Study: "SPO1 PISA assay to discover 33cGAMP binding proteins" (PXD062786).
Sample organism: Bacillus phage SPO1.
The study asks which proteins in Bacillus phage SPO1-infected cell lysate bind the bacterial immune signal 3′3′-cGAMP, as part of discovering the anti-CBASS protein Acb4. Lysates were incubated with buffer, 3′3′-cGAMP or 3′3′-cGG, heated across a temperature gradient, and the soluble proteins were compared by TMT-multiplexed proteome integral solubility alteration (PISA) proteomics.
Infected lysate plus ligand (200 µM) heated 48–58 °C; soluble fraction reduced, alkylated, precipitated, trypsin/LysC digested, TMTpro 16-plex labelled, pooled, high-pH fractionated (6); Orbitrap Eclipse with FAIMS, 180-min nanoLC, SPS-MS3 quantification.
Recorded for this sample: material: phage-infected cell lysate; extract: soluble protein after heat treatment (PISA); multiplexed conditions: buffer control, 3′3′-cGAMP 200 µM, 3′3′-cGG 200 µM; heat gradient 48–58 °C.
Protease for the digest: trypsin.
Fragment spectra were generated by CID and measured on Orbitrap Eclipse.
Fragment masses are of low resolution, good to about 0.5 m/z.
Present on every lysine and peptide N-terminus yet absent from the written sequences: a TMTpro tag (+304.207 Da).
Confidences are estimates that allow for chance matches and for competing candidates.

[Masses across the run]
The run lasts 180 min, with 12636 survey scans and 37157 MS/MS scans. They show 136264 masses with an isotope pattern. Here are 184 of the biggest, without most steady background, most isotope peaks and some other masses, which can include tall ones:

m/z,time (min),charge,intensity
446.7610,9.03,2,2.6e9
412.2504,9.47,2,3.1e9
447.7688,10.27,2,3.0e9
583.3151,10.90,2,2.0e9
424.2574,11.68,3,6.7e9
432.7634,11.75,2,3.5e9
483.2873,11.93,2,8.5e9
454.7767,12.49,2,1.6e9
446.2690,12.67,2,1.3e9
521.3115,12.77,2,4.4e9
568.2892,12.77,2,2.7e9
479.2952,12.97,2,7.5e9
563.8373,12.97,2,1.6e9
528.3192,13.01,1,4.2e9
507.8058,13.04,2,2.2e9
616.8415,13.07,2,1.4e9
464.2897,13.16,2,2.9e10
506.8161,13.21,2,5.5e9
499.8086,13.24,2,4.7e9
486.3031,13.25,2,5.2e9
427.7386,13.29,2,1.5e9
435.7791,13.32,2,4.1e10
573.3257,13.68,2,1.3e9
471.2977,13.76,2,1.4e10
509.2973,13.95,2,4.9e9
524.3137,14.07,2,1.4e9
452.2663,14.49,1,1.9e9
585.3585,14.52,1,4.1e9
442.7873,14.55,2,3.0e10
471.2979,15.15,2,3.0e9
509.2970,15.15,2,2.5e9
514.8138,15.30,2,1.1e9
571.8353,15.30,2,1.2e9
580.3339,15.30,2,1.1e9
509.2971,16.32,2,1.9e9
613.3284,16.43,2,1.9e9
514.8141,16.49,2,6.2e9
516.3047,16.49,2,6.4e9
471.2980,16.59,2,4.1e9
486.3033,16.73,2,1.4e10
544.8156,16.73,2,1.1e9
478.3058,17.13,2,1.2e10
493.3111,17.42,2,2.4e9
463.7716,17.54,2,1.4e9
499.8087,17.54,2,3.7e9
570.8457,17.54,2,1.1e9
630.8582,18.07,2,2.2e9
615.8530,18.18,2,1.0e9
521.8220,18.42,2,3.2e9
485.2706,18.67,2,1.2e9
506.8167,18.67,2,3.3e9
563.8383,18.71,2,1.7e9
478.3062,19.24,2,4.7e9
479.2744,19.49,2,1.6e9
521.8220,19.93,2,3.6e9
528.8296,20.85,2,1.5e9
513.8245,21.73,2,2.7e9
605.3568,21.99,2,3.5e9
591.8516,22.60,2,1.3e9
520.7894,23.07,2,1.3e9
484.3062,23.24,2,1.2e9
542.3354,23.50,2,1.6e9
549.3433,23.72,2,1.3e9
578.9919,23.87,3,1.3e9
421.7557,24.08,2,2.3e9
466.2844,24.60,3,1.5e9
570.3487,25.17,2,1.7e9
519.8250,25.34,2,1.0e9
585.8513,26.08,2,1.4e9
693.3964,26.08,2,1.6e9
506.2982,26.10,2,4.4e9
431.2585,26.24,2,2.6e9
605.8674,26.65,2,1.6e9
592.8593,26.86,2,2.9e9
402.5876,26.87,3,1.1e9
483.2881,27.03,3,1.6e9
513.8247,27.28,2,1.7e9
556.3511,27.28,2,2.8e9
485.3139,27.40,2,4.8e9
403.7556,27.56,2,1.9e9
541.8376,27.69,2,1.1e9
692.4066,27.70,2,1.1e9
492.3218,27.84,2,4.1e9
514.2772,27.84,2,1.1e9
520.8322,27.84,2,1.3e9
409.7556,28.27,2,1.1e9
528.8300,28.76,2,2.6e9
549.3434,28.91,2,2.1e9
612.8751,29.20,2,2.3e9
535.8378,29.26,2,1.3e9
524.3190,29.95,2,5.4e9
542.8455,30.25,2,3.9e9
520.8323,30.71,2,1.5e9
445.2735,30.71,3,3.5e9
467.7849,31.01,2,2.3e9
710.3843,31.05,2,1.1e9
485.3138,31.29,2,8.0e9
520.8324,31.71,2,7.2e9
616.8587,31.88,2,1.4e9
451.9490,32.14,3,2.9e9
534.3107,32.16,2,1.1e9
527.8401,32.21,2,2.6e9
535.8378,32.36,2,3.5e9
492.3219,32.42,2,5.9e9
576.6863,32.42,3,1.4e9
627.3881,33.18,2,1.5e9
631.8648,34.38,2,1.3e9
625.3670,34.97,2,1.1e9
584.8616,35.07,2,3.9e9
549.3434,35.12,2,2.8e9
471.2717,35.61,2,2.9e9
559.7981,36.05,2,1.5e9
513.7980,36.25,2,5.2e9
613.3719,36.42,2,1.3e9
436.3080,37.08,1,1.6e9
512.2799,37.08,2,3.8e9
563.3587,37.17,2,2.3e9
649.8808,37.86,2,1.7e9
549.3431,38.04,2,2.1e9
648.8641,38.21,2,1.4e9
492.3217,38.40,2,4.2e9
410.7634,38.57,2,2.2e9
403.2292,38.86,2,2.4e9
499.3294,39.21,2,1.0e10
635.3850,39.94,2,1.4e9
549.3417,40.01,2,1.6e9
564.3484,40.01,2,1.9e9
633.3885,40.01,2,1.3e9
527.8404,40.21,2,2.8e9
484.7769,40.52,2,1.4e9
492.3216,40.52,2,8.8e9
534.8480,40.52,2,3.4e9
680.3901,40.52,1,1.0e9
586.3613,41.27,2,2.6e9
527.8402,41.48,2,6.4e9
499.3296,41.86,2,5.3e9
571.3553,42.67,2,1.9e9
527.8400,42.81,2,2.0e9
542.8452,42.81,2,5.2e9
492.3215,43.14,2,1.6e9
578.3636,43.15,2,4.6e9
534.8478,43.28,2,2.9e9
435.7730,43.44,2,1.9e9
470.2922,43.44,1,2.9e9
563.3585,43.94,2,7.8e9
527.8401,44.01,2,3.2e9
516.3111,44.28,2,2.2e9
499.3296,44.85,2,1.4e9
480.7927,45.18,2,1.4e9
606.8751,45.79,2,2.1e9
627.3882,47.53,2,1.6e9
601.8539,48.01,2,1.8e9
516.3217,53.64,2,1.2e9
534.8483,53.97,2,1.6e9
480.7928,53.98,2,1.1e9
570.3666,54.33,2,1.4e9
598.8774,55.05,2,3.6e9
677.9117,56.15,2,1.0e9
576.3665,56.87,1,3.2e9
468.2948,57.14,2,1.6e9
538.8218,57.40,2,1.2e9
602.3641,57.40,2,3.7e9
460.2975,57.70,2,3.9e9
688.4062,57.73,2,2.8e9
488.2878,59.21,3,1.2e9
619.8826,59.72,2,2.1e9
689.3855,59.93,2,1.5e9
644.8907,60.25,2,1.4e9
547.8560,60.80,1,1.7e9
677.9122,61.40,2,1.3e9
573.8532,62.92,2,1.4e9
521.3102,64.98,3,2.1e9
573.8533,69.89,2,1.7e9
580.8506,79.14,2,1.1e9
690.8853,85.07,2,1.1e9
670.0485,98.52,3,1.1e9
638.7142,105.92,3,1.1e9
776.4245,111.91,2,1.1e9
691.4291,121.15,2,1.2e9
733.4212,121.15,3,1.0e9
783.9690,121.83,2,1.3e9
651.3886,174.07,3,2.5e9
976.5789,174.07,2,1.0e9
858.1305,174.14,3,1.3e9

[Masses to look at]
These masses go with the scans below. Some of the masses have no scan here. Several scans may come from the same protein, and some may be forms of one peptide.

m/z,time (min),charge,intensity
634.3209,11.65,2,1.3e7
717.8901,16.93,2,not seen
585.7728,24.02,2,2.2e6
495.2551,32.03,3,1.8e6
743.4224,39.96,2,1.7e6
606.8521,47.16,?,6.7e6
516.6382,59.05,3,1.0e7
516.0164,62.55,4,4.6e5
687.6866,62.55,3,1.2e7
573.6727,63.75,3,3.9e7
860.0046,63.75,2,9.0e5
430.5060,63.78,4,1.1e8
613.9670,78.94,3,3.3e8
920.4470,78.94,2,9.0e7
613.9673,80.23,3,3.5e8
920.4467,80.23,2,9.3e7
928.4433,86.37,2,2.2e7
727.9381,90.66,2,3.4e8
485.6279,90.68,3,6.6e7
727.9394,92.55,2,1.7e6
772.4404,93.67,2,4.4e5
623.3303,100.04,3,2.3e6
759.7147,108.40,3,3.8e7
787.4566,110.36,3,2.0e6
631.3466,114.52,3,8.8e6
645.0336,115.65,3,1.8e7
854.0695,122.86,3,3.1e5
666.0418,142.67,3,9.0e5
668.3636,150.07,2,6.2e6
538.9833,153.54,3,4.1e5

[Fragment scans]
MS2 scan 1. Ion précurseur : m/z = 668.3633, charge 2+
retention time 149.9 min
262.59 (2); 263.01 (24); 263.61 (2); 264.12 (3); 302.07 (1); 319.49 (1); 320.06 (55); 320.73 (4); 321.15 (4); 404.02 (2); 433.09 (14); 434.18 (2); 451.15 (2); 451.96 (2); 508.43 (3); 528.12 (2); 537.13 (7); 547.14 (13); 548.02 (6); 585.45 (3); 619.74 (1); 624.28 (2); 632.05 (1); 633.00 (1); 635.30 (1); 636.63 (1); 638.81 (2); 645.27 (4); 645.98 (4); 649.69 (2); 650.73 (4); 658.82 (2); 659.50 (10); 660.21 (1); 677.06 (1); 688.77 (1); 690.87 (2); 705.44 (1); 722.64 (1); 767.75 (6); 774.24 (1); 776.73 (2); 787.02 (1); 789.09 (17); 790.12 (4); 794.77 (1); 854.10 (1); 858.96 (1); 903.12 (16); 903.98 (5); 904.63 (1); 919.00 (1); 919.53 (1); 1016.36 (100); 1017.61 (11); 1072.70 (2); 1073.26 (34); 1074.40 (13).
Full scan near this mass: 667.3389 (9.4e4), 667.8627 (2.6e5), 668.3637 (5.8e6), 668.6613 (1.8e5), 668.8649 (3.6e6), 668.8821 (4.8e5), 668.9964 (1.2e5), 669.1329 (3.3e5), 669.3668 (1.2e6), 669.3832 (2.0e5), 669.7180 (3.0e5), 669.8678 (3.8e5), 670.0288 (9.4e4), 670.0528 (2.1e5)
Annotation: y2 +PF 263.01, y3 +G 320.06, b1 +V 404.02, b5 789.09, b6 +N 903.12, b7 +I 1016.36, b8 +G 1073.26, y4 or a2 433.09, y5 or a3 547.14, parent-H2O++ 659.50, b5 isotope 790.12, b6 isotope 903.98, b8 isotope 1074.40
Call: VGNDVNIGPF (confident, 99%)

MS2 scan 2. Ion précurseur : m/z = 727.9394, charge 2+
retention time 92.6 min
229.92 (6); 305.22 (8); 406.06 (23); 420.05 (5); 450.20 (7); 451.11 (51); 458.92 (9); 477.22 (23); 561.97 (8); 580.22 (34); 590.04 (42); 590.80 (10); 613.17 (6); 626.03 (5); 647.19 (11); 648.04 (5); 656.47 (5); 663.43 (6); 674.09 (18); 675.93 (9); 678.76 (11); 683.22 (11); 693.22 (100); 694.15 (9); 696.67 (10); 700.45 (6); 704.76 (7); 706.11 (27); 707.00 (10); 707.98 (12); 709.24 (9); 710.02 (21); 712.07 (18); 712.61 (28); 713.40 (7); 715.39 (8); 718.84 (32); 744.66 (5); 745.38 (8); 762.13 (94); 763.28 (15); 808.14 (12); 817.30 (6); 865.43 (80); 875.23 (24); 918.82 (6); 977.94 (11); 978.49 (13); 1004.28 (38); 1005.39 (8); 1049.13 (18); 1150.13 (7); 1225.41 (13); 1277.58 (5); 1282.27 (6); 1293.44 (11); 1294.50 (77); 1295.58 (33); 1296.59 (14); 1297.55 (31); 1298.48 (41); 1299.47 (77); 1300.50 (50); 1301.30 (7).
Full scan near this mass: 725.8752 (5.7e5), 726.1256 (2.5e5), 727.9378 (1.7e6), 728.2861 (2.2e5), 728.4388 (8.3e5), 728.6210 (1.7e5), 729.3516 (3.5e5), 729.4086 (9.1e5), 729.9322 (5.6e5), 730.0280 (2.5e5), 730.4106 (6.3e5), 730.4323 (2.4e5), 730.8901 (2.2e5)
Annotation: y1 +K 451.11, y2 +E 580.22, y3 +I 693.22, y4 +D 808.14, y5 +G 865.43, y6 +I 978.49, b1 +T 406.06, b2 +A 477.22, b3 +I 590.04, b4 +G 647.19, b5 +D 762.13, b6 +I 875.23, b7 +E 1004.28, b2-H2O 458.92, parent-H2O++ 718.84, b4 isotope 648.04, y3 isotope 694.15, b5 isotope 763.28, b7 isotope 1005.39
Call: TAIGDIEK (confident, 99%)

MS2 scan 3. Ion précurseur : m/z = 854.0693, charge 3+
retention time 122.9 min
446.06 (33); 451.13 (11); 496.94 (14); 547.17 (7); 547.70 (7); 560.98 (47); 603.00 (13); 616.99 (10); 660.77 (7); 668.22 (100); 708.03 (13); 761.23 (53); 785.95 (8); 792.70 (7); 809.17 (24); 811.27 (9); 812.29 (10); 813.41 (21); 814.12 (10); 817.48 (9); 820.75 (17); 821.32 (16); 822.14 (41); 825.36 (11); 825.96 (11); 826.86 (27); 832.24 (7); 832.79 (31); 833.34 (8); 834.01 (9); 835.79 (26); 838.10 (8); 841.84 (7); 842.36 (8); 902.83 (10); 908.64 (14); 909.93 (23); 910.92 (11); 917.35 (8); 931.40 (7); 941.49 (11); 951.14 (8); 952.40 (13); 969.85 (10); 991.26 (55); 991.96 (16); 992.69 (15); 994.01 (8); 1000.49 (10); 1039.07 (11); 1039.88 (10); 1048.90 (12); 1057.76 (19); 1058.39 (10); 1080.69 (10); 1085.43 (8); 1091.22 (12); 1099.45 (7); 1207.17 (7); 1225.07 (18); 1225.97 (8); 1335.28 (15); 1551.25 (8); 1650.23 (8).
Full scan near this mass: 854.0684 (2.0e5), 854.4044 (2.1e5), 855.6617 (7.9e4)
Annotation: y4 446.06, y5 +D 560.98, y6 +M(+15.99) 708.03, y7 +T 809.17, y8 +T 909.93, y9 +E 1039.07, y10 +W 1225.07, b8++ 547.70, b10 +QL 1335.28, b10++ 668.22, b11++ +W 761.23, b12++ +E 825.96, b15++ +TTM(+15.99) 1000.49, b16++ +D 1057.76, y10-H2O 1207.17, y11-H2O++ 660.77, b15-H2O++ 991.26, b16-H2O++ 1048.90, y8 isotope 910.92, y10 isotope 1225.97
Call: GLGEM(+15.99)NATQLWETTM(+15.99)DPSSR (fairly confident, 90%)

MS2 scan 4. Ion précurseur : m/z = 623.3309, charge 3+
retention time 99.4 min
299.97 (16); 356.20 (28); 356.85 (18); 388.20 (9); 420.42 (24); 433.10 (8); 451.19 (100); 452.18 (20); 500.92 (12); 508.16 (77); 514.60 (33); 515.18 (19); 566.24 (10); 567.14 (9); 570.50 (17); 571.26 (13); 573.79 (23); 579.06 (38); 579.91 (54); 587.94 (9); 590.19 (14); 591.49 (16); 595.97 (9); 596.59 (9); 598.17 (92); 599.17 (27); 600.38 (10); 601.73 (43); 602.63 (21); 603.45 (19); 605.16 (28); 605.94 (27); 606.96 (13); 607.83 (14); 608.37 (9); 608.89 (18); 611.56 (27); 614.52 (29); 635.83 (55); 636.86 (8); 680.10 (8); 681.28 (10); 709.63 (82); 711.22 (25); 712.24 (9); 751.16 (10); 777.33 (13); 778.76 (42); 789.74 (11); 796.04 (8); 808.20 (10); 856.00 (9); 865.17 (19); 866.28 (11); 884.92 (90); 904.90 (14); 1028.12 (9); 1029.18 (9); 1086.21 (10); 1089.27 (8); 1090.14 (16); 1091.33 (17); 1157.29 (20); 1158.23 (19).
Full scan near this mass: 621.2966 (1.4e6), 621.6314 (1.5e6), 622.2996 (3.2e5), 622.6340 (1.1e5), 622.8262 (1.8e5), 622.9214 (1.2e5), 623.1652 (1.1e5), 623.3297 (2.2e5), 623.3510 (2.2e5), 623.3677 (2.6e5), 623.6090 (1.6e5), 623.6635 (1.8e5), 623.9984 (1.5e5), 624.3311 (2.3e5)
Annotation: y1 +K 451.19, y2 +M(+15.99) 598.17, y3 +I 711.22, y3++ 356.20, b3 +IM(+15.99)D 680.10, b4 +A 751.16, b5 +G 808.20, b6 +G 865.17, b7++ +Y 514.60, b8 +E 1157.29, b8++ 579.06, b9++ +I 635.83, b10++ +M(+15.99) 709.63, y1 isotope 452.18, y2 isotope 599.17, y3 isotope 712.24, b6 isotope 866.28
Call: IM(+15.99)DAGGYEIM(+15.99)K (confident, 99%)

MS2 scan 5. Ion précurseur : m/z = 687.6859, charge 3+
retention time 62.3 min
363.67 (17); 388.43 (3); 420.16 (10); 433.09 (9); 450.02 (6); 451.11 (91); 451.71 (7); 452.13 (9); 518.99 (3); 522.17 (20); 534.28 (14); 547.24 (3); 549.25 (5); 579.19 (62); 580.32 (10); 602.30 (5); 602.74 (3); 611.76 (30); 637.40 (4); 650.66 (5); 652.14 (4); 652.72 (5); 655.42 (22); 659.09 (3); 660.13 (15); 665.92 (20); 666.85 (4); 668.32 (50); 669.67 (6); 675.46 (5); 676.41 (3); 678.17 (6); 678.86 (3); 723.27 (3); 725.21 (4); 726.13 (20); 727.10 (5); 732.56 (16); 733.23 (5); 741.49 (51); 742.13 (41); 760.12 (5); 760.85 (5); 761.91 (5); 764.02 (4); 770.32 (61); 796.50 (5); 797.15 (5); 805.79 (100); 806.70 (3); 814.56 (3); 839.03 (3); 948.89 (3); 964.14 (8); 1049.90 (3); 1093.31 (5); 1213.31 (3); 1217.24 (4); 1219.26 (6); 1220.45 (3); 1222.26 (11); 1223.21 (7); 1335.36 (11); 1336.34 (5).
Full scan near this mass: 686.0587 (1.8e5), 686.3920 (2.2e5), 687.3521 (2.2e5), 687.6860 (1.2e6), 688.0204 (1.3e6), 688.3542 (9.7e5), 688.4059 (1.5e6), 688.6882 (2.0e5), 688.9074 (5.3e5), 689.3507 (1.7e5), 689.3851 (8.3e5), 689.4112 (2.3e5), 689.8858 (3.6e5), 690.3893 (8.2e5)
Annotation: y1 +K 451.11, y2 +A 522.17, y3 +G 579.19, y4 +M(+15.99) 726.13, y4++ 363.67, y5++ +L 420.16, y7++ +EE 549.25, b1 +Q 433.09, b2 +T 534.28, b4 +PE 760.12, b6 +GM(+15.99) 964.14, b7 +E 1093.31, b7++ 547.24, b8 +E 1222.26, b8++ 611.76, b9 +L 1335.36, b9++ 668.32, b10++ +M(+15.99) 741.49, b11++ +G 770.32, b12++ +A 805.79, b10-H2O++ 732.56, y3 isotope 580.32, y4 isotope 727.10, b8 isotope 1223.21, b9 isotope 1336.34
Call: QTPEGM(+15.99)EELM(+15.99)GAK (confident, 99%)

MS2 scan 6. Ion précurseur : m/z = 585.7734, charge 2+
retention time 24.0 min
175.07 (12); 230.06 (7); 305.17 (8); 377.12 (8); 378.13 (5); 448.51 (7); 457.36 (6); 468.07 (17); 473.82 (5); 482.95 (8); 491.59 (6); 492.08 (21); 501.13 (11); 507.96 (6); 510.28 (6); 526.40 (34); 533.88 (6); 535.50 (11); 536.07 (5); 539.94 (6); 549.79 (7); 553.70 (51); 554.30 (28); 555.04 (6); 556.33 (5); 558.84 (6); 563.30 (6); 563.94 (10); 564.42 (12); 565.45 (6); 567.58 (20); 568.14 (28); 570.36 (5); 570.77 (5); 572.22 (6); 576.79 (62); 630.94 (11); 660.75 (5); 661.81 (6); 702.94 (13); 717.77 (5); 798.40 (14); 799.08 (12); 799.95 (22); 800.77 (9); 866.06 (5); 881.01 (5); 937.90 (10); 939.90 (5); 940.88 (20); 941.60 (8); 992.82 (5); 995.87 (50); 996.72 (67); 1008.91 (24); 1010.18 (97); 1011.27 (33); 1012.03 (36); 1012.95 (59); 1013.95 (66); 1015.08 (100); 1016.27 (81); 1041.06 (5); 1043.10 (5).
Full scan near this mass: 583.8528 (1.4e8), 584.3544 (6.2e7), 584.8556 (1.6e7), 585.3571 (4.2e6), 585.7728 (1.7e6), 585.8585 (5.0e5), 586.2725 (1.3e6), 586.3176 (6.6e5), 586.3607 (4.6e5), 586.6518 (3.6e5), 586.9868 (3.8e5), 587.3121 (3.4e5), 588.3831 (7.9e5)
Annotation: nothing assigned
Call: no reliable match

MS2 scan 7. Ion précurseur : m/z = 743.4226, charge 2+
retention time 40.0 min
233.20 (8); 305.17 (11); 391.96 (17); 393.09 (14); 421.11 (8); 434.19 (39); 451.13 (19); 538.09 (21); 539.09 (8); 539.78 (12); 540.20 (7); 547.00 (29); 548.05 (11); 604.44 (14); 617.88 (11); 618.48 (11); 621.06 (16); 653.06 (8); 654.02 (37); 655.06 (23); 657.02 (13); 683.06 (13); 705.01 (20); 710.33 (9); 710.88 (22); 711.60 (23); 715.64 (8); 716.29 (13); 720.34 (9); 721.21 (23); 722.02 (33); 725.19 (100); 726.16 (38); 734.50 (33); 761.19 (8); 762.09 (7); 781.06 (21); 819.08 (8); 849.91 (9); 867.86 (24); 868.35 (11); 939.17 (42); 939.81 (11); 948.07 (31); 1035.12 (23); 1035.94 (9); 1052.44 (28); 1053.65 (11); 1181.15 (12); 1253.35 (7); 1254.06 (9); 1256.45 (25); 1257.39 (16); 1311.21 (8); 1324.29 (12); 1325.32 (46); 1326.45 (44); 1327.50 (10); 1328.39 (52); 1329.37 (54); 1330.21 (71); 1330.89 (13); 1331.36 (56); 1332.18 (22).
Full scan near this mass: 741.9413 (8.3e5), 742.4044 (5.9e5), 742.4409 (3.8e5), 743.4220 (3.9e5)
Annotation: y1 +K 451.13, y2 +S 538.09, y5 +GGE 781.06, y6 +S 868.35, y7 +A 939.17, y8 +I 1052.44, b2 +EI 547.00, b3 +A 617.88, b4 +S 705.01, b6 +GG 819.08, b7 +E 948.07, b8 +S 1035.12, parent-H2O++ 734.50, y2 isotope 539.09, b2 isotope 548.05, b8 isotope 1035.94
Call: EIASGGESK (confident, 99%)

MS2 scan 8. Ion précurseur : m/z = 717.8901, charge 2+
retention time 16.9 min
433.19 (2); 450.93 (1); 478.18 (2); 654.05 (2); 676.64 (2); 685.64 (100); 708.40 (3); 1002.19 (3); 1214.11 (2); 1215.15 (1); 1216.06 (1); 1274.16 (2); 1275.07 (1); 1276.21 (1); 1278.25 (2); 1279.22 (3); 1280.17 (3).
Annotation: y6 1002.19
Call: QSSM(+15.99)TEK (fairly confident, 90%)

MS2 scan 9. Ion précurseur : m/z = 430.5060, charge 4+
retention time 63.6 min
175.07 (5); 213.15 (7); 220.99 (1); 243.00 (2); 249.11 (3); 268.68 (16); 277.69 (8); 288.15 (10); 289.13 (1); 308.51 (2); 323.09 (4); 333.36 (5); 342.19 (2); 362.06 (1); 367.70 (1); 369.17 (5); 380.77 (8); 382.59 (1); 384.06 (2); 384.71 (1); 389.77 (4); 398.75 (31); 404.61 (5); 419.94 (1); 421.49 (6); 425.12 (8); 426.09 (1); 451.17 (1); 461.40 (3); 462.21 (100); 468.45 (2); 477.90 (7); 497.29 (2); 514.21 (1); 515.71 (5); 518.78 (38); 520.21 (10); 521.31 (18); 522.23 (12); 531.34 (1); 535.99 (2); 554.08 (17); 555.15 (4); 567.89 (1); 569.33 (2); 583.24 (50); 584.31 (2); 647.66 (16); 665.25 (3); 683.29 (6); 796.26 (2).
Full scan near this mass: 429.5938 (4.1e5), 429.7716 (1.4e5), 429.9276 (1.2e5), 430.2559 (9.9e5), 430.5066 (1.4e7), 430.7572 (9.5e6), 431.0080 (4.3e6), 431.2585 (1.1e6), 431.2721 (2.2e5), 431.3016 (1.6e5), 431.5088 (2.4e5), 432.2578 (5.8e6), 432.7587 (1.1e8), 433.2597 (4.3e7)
Annotation: y1 +R 175.07, y2 +L 288.15, y3 +H 425.12, y3++ 213.15, y4 +E 554.08, y4++ 277.69, y5 +E 683.29, y6++ +L 398.75, b1++ +K 369.17, b3++ +AD 462.21, b4++ +L 518.78, b5++ +E 583.24, b6++ +E 647.66, y4-H2O++ 268.68, y5-H2O 665.25, y6-H2O++ 389.77, y3 isotope 426.09, y4 isotope 555.15
Call: KADLEEHLR (confident, 99%)

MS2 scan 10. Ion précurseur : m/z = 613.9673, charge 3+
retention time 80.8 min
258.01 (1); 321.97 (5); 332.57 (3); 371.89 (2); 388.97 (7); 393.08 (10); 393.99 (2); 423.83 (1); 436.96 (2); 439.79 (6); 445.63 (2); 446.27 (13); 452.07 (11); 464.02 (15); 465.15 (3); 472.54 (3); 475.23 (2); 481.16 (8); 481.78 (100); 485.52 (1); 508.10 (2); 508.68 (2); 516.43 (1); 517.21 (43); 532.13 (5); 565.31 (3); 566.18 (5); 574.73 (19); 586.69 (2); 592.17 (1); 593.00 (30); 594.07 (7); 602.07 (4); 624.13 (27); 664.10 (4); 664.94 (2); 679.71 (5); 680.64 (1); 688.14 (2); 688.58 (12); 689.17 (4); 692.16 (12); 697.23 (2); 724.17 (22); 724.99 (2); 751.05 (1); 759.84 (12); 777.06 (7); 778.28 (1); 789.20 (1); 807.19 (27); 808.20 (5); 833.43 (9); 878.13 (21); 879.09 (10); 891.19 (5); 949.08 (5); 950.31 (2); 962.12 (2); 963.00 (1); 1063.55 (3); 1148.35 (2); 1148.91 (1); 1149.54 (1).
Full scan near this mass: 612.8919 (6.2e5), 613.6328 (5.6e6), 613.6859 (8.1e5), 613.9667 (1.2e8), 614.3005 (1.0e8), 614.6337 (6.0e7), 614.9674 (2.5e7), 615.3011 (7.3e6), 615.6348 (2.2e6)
Annotation: y2 +M(+15.99)R 321.97, y3 +A 393.08, y4 +A 464.02, y5 +E 593.00, y6 +V 692.16, y7 +D 807.19, y8 +A 878.13, y8++ 439.79, y9++ +A 475.23, b1 +M(+15.99) 452.07, b3 +PD 664.10, b5 +LN 891.19, b5++ 446.27, b6++ +A 481.78, b7++ +A 517.21, b8 +D 1148.35, b8++ 574.73, b9++ +V 624.13, b10++ +E 688.58, b11++ +A 724.17, b12++ +A 759.84, b13++ +M(+15.99) 833.43, b7-H2O++ 508.10, b10-H2O++ 679.71, y3 isotope 393.99, y4 isotope 465.15, y5 isotope 594.07, b3 isotope 664.94, y7 isotope 808.20, y8 isotope 879.09
Call: M(+15.99)PDLNAADVEAAM(+15.99)R (confident, 99%)

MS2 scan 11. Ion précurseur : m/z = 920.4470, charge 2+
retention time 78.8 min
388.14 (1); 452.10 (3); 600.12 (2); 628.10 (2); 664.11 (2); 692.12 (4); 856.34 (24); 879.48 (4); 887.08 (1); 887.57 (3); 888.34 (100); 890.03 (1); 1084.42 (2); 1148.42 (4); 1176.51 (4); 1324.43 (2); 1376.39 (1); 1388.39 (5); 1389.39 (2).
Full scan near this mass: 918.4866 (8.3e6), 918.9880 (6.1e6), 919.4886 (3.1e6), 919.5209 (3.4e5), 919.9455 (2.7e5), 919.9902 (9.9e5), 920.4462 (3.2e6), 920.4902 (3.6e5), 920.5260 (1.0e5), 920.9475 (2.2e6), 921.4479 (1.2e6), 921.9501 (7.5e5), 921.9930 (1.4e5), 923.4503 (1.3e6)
The same neutral mass as scan 10, at another charge, but 2 min earlier. Shared peaks include that scan's b1, b3, b8 and y6.
Annotation: y6 692.12, y11 1176.51, y13 +PD 1388.39, b1 +M(+15.99) 452.10, b3 +PD 664.11, b8 1148.42, b10 +VE 1376.39, y13 isotope 1389.39
Call: M(+15.99)PDLNAADVEAAM(+15.99)R (fairly confident, 90%)

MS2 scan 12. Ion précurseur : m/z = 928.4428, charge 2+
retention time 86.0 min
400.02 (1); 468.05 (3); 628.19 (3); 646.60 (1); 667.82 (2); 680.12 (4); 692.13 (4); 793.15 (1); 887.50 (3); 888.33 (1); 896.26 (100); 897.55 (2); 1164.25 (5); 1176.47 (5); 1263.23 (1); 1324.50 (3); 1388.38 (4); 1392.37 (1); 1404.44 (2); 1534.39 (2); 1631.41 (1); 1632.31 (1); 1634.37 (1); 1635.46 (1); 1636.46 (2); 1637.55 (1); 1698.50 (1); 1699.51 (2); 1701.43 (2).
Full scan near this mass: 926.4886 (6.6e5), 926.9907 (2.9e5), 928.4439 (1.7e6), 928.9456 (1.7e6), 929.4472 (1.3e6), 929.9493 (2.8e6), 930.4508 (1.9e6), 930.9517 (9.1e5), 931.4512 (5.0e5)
Annotation: y6 692.13, y11 1176.47, y13 +PD 1388.38, b1 +M(+31.99) 468.05, b3 +PD 680.12, b4 +L 793.15, b8 1164.25, b10 +VE 1392.37
Call: M(+31.99)PDLNAADVEAAM(+15.99)R (tentative, 40%)

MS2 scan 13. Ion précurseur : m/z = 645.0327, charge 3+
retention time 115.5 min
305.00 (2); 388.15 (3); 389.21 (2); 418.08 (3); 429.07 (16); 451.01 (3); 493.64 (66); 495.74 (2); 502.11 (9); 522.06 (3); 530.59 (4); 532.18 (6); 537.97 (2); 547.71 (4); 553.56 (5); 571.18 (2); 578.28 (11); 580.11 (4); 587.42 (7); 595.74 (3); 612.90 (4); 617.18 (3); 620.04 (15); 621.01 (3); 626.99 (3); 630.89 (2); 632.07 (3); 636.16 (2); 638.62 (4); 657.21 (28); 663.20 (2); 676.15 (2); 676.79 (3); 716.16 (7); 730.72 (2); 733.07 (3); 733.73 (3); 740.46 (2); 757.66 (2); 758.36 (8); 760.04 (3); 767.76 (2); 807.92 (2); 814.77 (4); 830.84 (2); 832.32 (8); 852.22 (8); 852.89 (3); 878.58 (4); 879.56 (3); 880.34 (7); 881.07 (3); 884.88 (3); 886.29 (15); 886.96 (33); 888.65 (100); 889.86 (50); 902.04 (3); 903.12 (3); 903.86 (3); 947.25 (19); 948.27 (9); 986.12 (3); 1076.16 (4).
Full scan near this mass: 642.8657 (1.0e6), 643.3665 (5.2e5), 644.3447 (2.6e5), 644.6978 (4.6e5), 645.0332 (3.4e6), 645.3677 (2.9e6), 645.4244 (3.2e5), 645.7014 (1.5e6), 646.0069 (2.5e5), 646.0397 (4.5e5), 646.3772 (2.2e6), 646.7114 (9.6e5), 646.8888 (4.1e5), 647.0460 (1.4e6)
Annotation: y4++ 429.07, y5++ +E 493.64, y8++ +LVD 657.21, y10++ +SD 758.36, b1 +I 418.08, b3 +SD 620.04, b4 +L 733.07, b5 +V 832.32, b6 +D 947.25, b3 isotope 621.01, b6 isotope 948.27
Call: ISDLVDESYKR (fairly confident, 90%)

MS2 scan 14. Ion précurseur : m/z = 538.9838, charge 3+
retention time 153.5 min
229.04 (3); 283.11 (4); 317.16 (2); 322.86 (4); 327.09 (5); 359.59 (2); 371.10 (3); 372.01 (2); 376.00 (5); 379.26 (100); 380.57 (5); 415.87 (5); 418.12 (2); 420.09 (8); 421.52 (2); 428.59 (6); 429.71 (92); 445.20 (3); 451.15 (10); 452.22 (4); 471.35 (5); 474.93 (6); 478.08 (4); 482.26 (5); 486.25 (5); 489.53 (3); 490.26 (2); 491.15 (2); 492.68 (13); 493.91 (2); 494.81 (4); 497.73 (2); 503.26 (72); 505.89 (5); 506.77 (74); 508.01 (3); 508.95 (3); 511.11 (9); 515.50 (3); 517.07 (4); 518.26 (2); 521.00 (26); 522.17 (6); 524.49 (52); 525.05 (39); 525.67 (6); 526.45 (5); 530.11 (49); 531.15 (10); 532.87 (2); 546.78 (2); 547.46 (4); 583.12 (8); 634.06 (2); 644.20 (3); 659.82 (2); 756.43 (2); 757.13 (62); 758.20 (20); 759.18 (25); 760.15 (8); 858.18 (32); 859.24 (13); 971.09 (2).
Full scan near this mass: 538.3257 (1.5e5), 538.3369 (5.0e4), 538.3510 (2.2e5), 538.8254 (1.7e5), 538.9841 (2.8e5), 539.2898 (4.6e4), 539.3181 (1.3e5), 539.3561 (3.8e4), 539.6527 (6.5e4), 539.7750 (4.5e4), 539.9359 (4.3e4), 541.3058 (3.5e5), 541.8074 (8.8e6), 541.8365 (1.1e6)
Annotation: y6 757.13, y6++ 379.26, y7++ +V 428.59, y8++ +D 486.25, b1 +L 418.12, b3 +II 644.20, b4 +D 759.18, b5 +V 858.18, b5++ 429.71, a2 503.26, y6 isotope 758.20, b4 isotope 760.15, b5 isotope 859.24
Call: LIIDVPEENLR (fairly confident, 90%)

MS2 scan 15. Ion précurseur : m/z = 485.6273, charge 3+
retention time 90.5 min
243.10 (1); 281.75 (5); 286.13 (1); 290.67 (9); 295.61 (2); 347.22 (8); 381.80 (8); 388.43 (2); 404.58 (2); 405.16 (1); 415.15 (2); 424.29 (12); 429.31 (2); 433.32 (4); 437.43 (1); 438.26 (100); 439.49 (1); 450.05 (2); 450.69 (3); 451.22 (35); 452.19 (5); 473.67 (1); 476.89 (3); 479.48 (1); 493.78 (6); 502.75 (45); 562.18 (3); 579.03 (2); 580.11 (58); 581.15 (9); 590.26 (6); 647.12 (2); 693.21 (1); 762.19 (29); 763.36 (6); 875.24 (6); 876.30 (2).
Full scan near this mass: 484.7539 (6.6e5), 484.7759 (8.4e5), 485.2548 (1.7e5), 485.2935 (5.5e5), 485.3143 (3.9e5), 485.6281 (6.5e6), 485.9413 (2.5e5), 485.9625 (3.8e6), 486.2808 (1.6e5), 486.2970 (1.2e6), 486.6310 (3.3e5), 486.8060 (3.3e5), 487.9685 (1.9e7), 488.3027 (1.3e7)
The same neutral mass as scan 2, in a different charge state, but 2 min earlier. Recurring here: scan 2's b2, b3, b4, b5, b6, y1 and y2.
Annotation: y1 +K 451.22, y2 +E 580.11, y2++ 290.67, y3++ +I 347.22, y5++ +GD 433.32, b2 +TA 476.89, b3 +I 590.26, b4 +G 647.12, b5 +D 762.19, b5++ 381.80, b6 +I 875.24, b6++ 438.26, b7++ +E 502.75, y5-H2O++ 424.29, b7-H2O++ 493.78, y1 isotope 452.19, y2 isotope 581.15, b5 isotope 763.36, b6 isotope 876.30
Call: TAIGDIEK (confident, 99%)

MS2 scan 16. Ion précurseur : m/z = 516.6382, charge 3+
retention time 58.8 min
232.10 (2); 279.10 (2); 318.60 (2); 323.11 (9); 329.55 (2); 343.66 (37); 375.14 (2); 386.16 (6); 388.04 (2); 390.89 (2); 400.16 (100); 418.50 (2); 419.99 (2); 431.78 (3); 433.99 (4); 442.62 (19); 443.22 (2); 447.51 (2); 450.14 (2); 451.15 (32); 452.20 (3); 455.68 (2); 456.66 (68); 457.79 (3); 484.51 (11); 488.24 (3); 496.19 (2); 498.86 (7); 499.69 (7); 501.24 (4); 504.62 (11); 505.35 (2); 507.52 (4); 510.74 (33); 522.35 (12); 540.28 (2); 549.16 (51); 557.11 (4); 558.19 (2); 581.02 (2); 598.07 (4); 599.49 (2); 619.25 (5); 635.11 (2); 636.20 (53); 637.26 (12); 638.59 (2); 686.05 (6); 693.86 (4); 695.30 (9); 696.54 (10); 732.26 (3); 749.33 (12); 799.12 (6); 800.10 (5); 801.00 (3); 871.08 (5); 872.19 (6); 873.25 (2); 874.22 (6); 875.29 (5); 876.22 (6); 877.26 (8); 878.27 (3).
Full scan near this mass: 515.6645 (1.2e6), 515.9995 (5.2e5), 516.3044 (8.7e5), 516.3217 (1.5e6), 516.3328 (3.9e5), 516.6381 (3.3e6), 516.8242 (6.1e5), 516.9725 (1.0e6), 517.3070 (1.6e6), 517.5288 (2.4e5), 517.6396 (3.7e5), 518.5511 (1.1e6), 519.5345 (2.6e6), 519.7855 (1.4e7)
Annotation: y1 +K 451.15, y2 +A 522.35, y3 +N 636.20, y4 +I 749.33, y4++ 375.14, y5++ +L 431.78, b2 +DH 557.11, b3 +E 686.05, b3++ 343.66, b4++ +L 400.16, b5++ +I 456.66, b7++ +NA 549.16, y3-NH3 619.25, b6-H2O++ 504.62, parent-H2O+++ 510.74, y1 isotope 452.20, b2 isotope 558.19, y3 isotope 637.26
Call: DHELINAK (confident, 99%)

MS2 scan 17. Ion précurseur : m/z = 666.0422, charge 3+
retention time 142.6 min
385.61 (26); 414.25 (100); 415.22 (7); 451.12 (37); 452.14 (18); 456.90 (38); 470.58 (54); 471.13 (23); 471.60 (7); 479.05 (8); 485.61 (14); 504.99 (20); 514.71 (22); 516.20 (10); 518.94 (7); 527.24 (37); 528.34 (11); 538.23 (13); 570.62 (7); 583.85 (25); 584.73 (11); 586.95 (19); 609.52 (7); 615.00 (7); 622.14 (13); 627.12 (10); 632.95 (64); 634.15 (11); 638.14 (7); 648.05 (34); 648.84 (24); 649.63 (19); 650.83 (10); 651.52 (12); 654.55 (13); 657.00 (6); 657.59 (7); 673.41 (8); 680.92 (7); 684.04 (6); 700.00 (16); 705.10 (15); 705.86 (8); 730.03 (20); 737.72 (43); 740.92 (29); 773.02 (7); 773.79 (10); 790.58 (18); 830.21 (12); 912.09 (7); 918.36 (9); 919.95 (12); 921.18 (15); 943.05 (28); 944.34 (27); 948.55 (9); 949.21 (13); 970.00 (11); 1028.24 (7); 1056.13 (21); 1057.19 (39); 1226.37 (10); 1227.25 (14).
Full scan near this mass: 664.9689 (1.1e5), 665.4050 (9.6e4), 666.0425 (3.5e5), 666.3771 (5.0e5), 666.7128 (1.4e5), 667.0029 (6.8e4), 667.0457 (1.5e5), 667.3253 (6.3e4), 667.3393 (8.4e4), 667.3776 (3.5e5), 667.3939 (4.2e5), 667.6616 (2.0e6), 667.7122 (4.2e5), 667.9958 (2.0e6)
Annotation: y4 516.20, y5 +A 586.95, y6 +L 700.00, y8 +NE 943.05, y9 +I 1056.13, y11 +GI 1226.37, b2 +AE 504.99, b3 +Q 632.95, b4++ +H 385.61, b6++ +GI 470.58, b7++ +I 527.24, b8++ +N 583.85, b10++ +EL 705.10, b11++ +A 740.92, b12++ +V 790.58, b3-H2O 615.00, a6 912.09, b3 isotope 634.15
Call: AEQHGIINELAVLER (confident, 99%)

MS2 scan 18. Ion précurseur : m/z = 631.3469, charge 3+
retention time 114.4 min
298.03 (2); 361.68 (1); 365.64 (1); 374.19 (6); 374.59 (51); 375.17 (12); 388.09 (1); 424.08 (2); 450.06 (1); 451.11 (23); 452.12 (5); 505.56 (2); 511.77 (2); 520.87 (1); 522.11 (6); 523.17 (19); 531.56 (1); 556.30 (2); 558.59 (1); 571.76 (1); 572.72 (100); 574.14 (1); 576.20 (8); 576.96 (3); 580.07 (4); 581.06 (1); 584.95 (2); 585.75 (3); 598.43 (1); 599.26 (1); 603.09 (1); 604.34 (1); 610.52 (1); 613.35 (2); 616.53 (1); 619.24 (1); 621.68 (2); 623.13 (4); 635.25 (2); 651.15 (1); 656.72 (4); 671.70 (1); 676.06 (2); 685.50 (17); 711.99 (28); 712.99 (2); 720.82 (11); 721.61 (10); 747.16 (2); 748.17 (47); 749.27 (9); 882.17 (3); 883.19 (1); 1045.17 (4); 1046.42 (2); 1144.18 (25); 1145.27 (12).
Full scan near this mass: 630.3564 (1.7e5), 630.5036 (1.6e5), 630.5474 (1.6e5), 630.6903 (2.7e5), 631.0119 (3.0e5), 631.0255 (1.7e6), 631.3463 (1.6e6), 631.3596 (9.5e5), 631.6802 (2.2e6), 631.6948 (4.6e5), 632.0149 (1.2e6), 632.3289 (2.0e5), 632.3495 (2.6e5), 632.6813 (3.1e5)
Annotation: y1 +K 451.11, y2 +E 580.07, y4 +PA 748.17, y4++ 374.59, y5++ +V 424.08, b5 882.17, b6 +Y 1045.17, b6++ 523.17, b7++ +V 572.72, b9++ +PA 656.72, b10-H2O++ 711.99, y1 isotope 452.12, y2 isotope 581.06, y4 isotope 749.27, b5 isotope 883.19
Call: DLGYEYVPAEK (confident, 99%)

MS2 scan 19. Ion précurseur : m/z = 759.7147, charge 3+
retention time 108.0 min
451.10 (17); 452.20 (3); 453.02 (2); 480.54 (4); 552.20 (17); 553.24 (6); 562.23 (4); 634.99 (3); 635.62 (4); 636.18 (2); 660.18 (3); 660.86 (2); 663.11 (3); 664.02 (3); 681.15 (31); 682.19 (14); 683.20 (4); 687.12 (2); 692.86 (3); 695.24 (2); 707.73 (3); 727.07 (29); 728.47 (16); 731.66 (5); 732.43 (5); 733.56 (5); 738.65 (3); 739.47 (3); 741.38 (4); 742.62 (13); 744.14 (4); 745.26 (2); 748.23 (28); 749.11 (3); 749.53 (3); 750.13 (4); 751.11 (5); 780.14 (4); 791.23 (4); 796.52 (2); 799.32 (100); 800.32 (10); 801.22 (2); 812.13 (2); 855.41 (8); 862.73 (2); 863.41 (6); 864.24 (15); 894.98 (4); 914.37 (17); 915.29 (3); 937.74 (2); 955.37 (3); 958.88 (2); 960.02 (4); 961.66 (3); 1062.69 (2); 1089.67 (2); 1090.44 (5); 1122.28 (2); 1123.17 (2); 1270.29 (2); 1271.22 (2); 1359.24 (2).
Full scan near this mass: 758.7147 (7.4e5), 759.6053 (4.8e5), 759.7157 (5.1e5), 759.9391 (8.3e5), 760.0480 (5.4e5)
Annotation: y1 +K 451.10, y2 +T 552.20, y3 +E 681.15, b5 812.13, b7 +M(+15.99)Y 1122.28, b11++ 799.32, y1 isotope 452.20, y2 isotope 553.24, y3 isotope 682.19
Call: SGAEYM(+15.99)YFNNVETK (fairly confident, 90%)

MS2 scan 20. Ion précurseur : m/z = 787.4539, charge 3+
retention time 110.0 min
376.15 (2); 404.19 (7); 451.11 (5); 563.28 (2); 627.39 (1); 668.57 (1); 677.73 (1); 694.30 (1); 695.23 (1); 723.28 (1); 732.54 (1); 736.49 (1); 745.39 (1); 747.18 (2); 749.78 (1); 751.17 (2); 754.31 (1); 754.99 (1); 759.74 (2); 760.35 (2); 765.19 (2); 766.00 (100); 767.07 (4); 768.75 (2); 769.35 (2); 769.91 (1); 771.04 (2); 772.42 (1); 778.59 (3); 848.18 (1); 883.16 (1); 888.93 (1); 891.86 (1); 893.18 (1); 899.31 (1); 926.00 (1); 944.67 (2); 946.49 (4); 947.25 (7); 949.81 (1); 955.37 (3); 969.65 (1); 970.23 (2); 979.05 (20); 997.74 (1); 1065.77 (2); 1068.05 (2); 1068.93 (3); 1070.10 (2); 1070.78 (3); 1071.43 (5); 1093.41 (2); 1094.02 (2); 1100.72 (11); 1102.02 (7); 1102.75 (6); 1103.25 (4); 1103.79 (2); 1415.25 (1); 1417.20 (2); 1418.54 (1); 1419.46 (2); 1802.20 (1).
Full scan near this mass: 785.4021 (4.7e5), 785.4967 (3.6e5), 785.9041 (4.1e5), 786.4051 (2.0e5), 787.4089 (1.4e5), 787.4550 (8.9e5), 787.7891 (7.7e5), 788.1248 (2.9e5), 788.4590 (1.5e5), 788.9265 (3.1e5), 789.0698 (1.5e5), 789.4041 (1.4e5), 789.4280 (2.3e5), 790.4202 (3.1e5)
Annotation: y1 +K 451.11, y4++ +ELK 563.28, y11++ 979.05, b1 +V 404.19, b11++ 955.37, b11-H2O++ 946.49
Call: VPEETM(+15.99)VEELKK (fairly confident, 95%)

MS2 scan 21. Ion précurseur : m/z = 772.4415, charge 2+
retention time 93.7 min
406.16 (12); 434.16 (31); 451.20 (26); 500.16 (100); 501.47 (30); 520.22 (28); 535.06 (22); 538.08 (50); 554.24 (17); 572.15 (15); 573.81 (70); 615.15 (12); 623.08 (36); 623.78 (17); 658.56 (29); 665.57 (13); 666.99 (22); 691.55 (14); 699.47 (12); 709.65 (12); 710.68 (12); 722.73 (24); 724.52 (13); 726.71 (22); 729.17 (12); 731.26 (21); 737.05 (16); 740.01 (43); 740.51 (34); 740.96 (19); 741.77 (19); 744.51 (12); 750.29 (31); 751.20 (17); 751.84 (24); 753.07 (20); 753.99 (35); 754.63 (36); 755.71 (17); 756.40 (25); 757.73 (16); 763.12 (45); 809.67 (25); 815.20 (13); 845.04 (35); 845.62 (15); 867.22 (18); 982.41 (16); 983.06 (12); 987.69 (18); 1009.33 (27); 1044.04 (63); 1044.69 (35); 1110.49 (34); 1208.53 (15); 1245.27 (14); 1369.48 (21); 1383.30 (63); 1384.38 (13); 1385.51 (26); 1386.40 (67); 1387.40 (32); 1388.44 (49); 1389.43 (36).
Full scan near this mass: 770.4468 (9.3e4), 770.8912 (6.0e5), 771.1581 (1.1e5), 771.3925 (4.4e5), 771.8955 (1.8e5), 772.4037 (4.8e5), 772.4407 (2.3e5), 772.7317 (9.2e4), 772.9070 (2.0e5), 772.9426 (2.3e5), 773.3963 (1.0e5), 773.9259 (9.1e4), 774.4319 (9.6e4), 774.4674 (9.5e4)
Annotation: y4 500.16, y5 +D 615.15, y7 +SI 815.20, y9 +GH 1009.33, y10 +T 1110.49, b1 +E 434.16, b2 +T 535.06, b4 +GH 729.17, b10 1369.48, a1 406.16, parent-H2O++ 763.12
Call: ETGHSIDVLLR (fairly confident, 95%)

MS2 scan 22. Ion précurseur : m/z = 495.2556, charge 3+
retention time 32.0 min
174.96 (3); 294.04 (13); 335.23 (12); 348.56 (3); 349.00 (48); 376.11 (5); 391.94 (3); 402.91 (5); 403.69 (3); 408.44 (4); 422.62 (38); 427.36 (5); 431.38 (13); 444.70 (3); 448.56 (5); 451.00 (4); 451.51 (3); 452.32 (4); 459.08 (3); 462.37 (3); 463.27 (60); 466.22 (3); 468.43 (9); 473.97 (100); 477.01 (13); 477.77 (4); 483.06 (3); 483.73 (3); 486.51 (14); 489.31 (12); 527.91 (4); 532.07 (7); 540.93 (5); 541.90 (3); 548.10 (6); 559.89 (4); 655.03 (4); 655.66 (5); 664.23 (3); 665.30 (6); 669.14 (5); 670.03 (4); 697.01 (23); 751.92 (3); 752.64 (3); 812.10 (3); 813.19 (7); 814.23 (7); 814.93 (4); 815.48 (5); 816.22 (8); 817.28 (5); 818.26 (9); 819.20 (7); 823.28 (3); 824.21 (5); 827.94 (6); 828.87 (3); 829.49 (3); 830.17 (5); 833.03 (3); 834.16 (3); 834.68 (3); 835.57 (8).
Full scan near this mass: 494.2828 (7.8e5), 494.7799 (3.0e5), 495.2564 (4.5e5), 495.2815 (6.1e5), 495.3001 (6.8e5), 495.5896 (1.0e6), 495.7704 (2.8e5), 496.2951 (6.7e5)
Annotation: y1 +R 174.96, y5 669.14, y5++ 335.23, y6 +M(+15.99) 816.22, y7++ +T 459.08, b5++ 477.01, a1 376.11, parent-H2O+++ 489.31, y6 isotope 817.28
Call: VYTM(+15.99)HEIDR (fairly confident, 90%)

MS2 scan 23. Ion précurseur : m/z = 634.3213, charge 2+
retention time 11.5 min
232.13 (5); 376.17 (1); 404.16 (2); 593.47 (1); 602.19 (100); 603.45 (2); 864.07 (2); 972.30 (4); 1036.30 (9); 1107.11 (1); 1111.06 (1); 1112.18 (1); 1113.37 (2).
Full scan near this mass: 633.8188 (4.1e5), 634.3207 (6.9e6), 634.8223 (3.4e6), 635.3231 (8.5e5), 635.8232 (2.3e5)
Annotation: y2 +GR 232.13, y6 603.45, b7 1036.30, a1 376.17
Call: VM(+15.99)NQAGDGR (fairly confident, 90%)

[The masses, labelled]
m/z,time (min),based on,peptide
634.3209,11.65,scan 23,VM(+15.99)NQAGDGR
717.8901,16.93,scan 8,QSSM(+15.99)TEK
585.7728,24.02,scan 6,not assigned
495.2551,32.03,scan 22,VYTM(+15.99)HEIDR
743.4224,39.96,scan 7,EIASGGESK
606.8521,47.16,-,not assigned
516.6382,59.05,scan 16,DHELINAK
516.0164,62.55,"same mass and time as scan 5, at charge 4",QTPEGM(+15.99)EELM(+15.99)GAK
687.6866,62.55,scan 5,QTPEGM(+15.99)EELM(+15.99)GAK
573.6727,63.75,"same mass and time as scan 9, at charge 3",KADLEEHLR
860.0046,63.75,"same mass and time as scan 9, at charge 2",KADLEEHLR
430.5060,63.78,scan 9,KADLEEHLR
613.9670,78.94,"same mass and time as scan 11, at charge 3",M(+15.99)PDLNAADVEAAM(+15.99)R
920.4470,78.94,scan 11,M(+15.99)PDLNAADVEAAM(+15.99)R
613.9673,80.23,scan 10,M(+15.99)PDLNAADVEAAM(+15.99)R
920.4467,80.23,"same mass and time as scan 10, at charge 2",M(+15.99)PDLNAADVEAAM(+15.99)R
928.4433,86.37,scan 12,M(+31.99)PDLNAADVEAAM(+15.99)R (only a guess)
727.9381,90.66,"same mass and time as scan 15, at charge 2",TAIGDIEK
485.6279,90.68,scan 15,TAIGDIEK
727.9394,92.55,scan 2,TAIGDIEK
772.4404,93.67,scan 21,ETGHSIDVLLR
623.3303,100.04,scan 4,IM(+15.99)DAGGYEIM(+15.99)K
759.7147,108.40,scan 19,SGAEYM(+15.99)YFNNVETK
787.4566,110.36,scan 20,VPEETM(+15.99)VEELKK
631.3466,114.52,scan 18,DLGYEYVPAEK
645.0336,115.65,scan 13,ISDLVDESYKR
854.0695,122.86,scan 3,GLGEM(+15.99)NATQLWETTM(+15.99)DPSSR
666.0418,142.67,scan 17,AEQHGIINELAVLER
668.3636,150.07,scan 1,VGNDVNIGPF
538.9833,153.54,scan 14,LIIDVPEENLR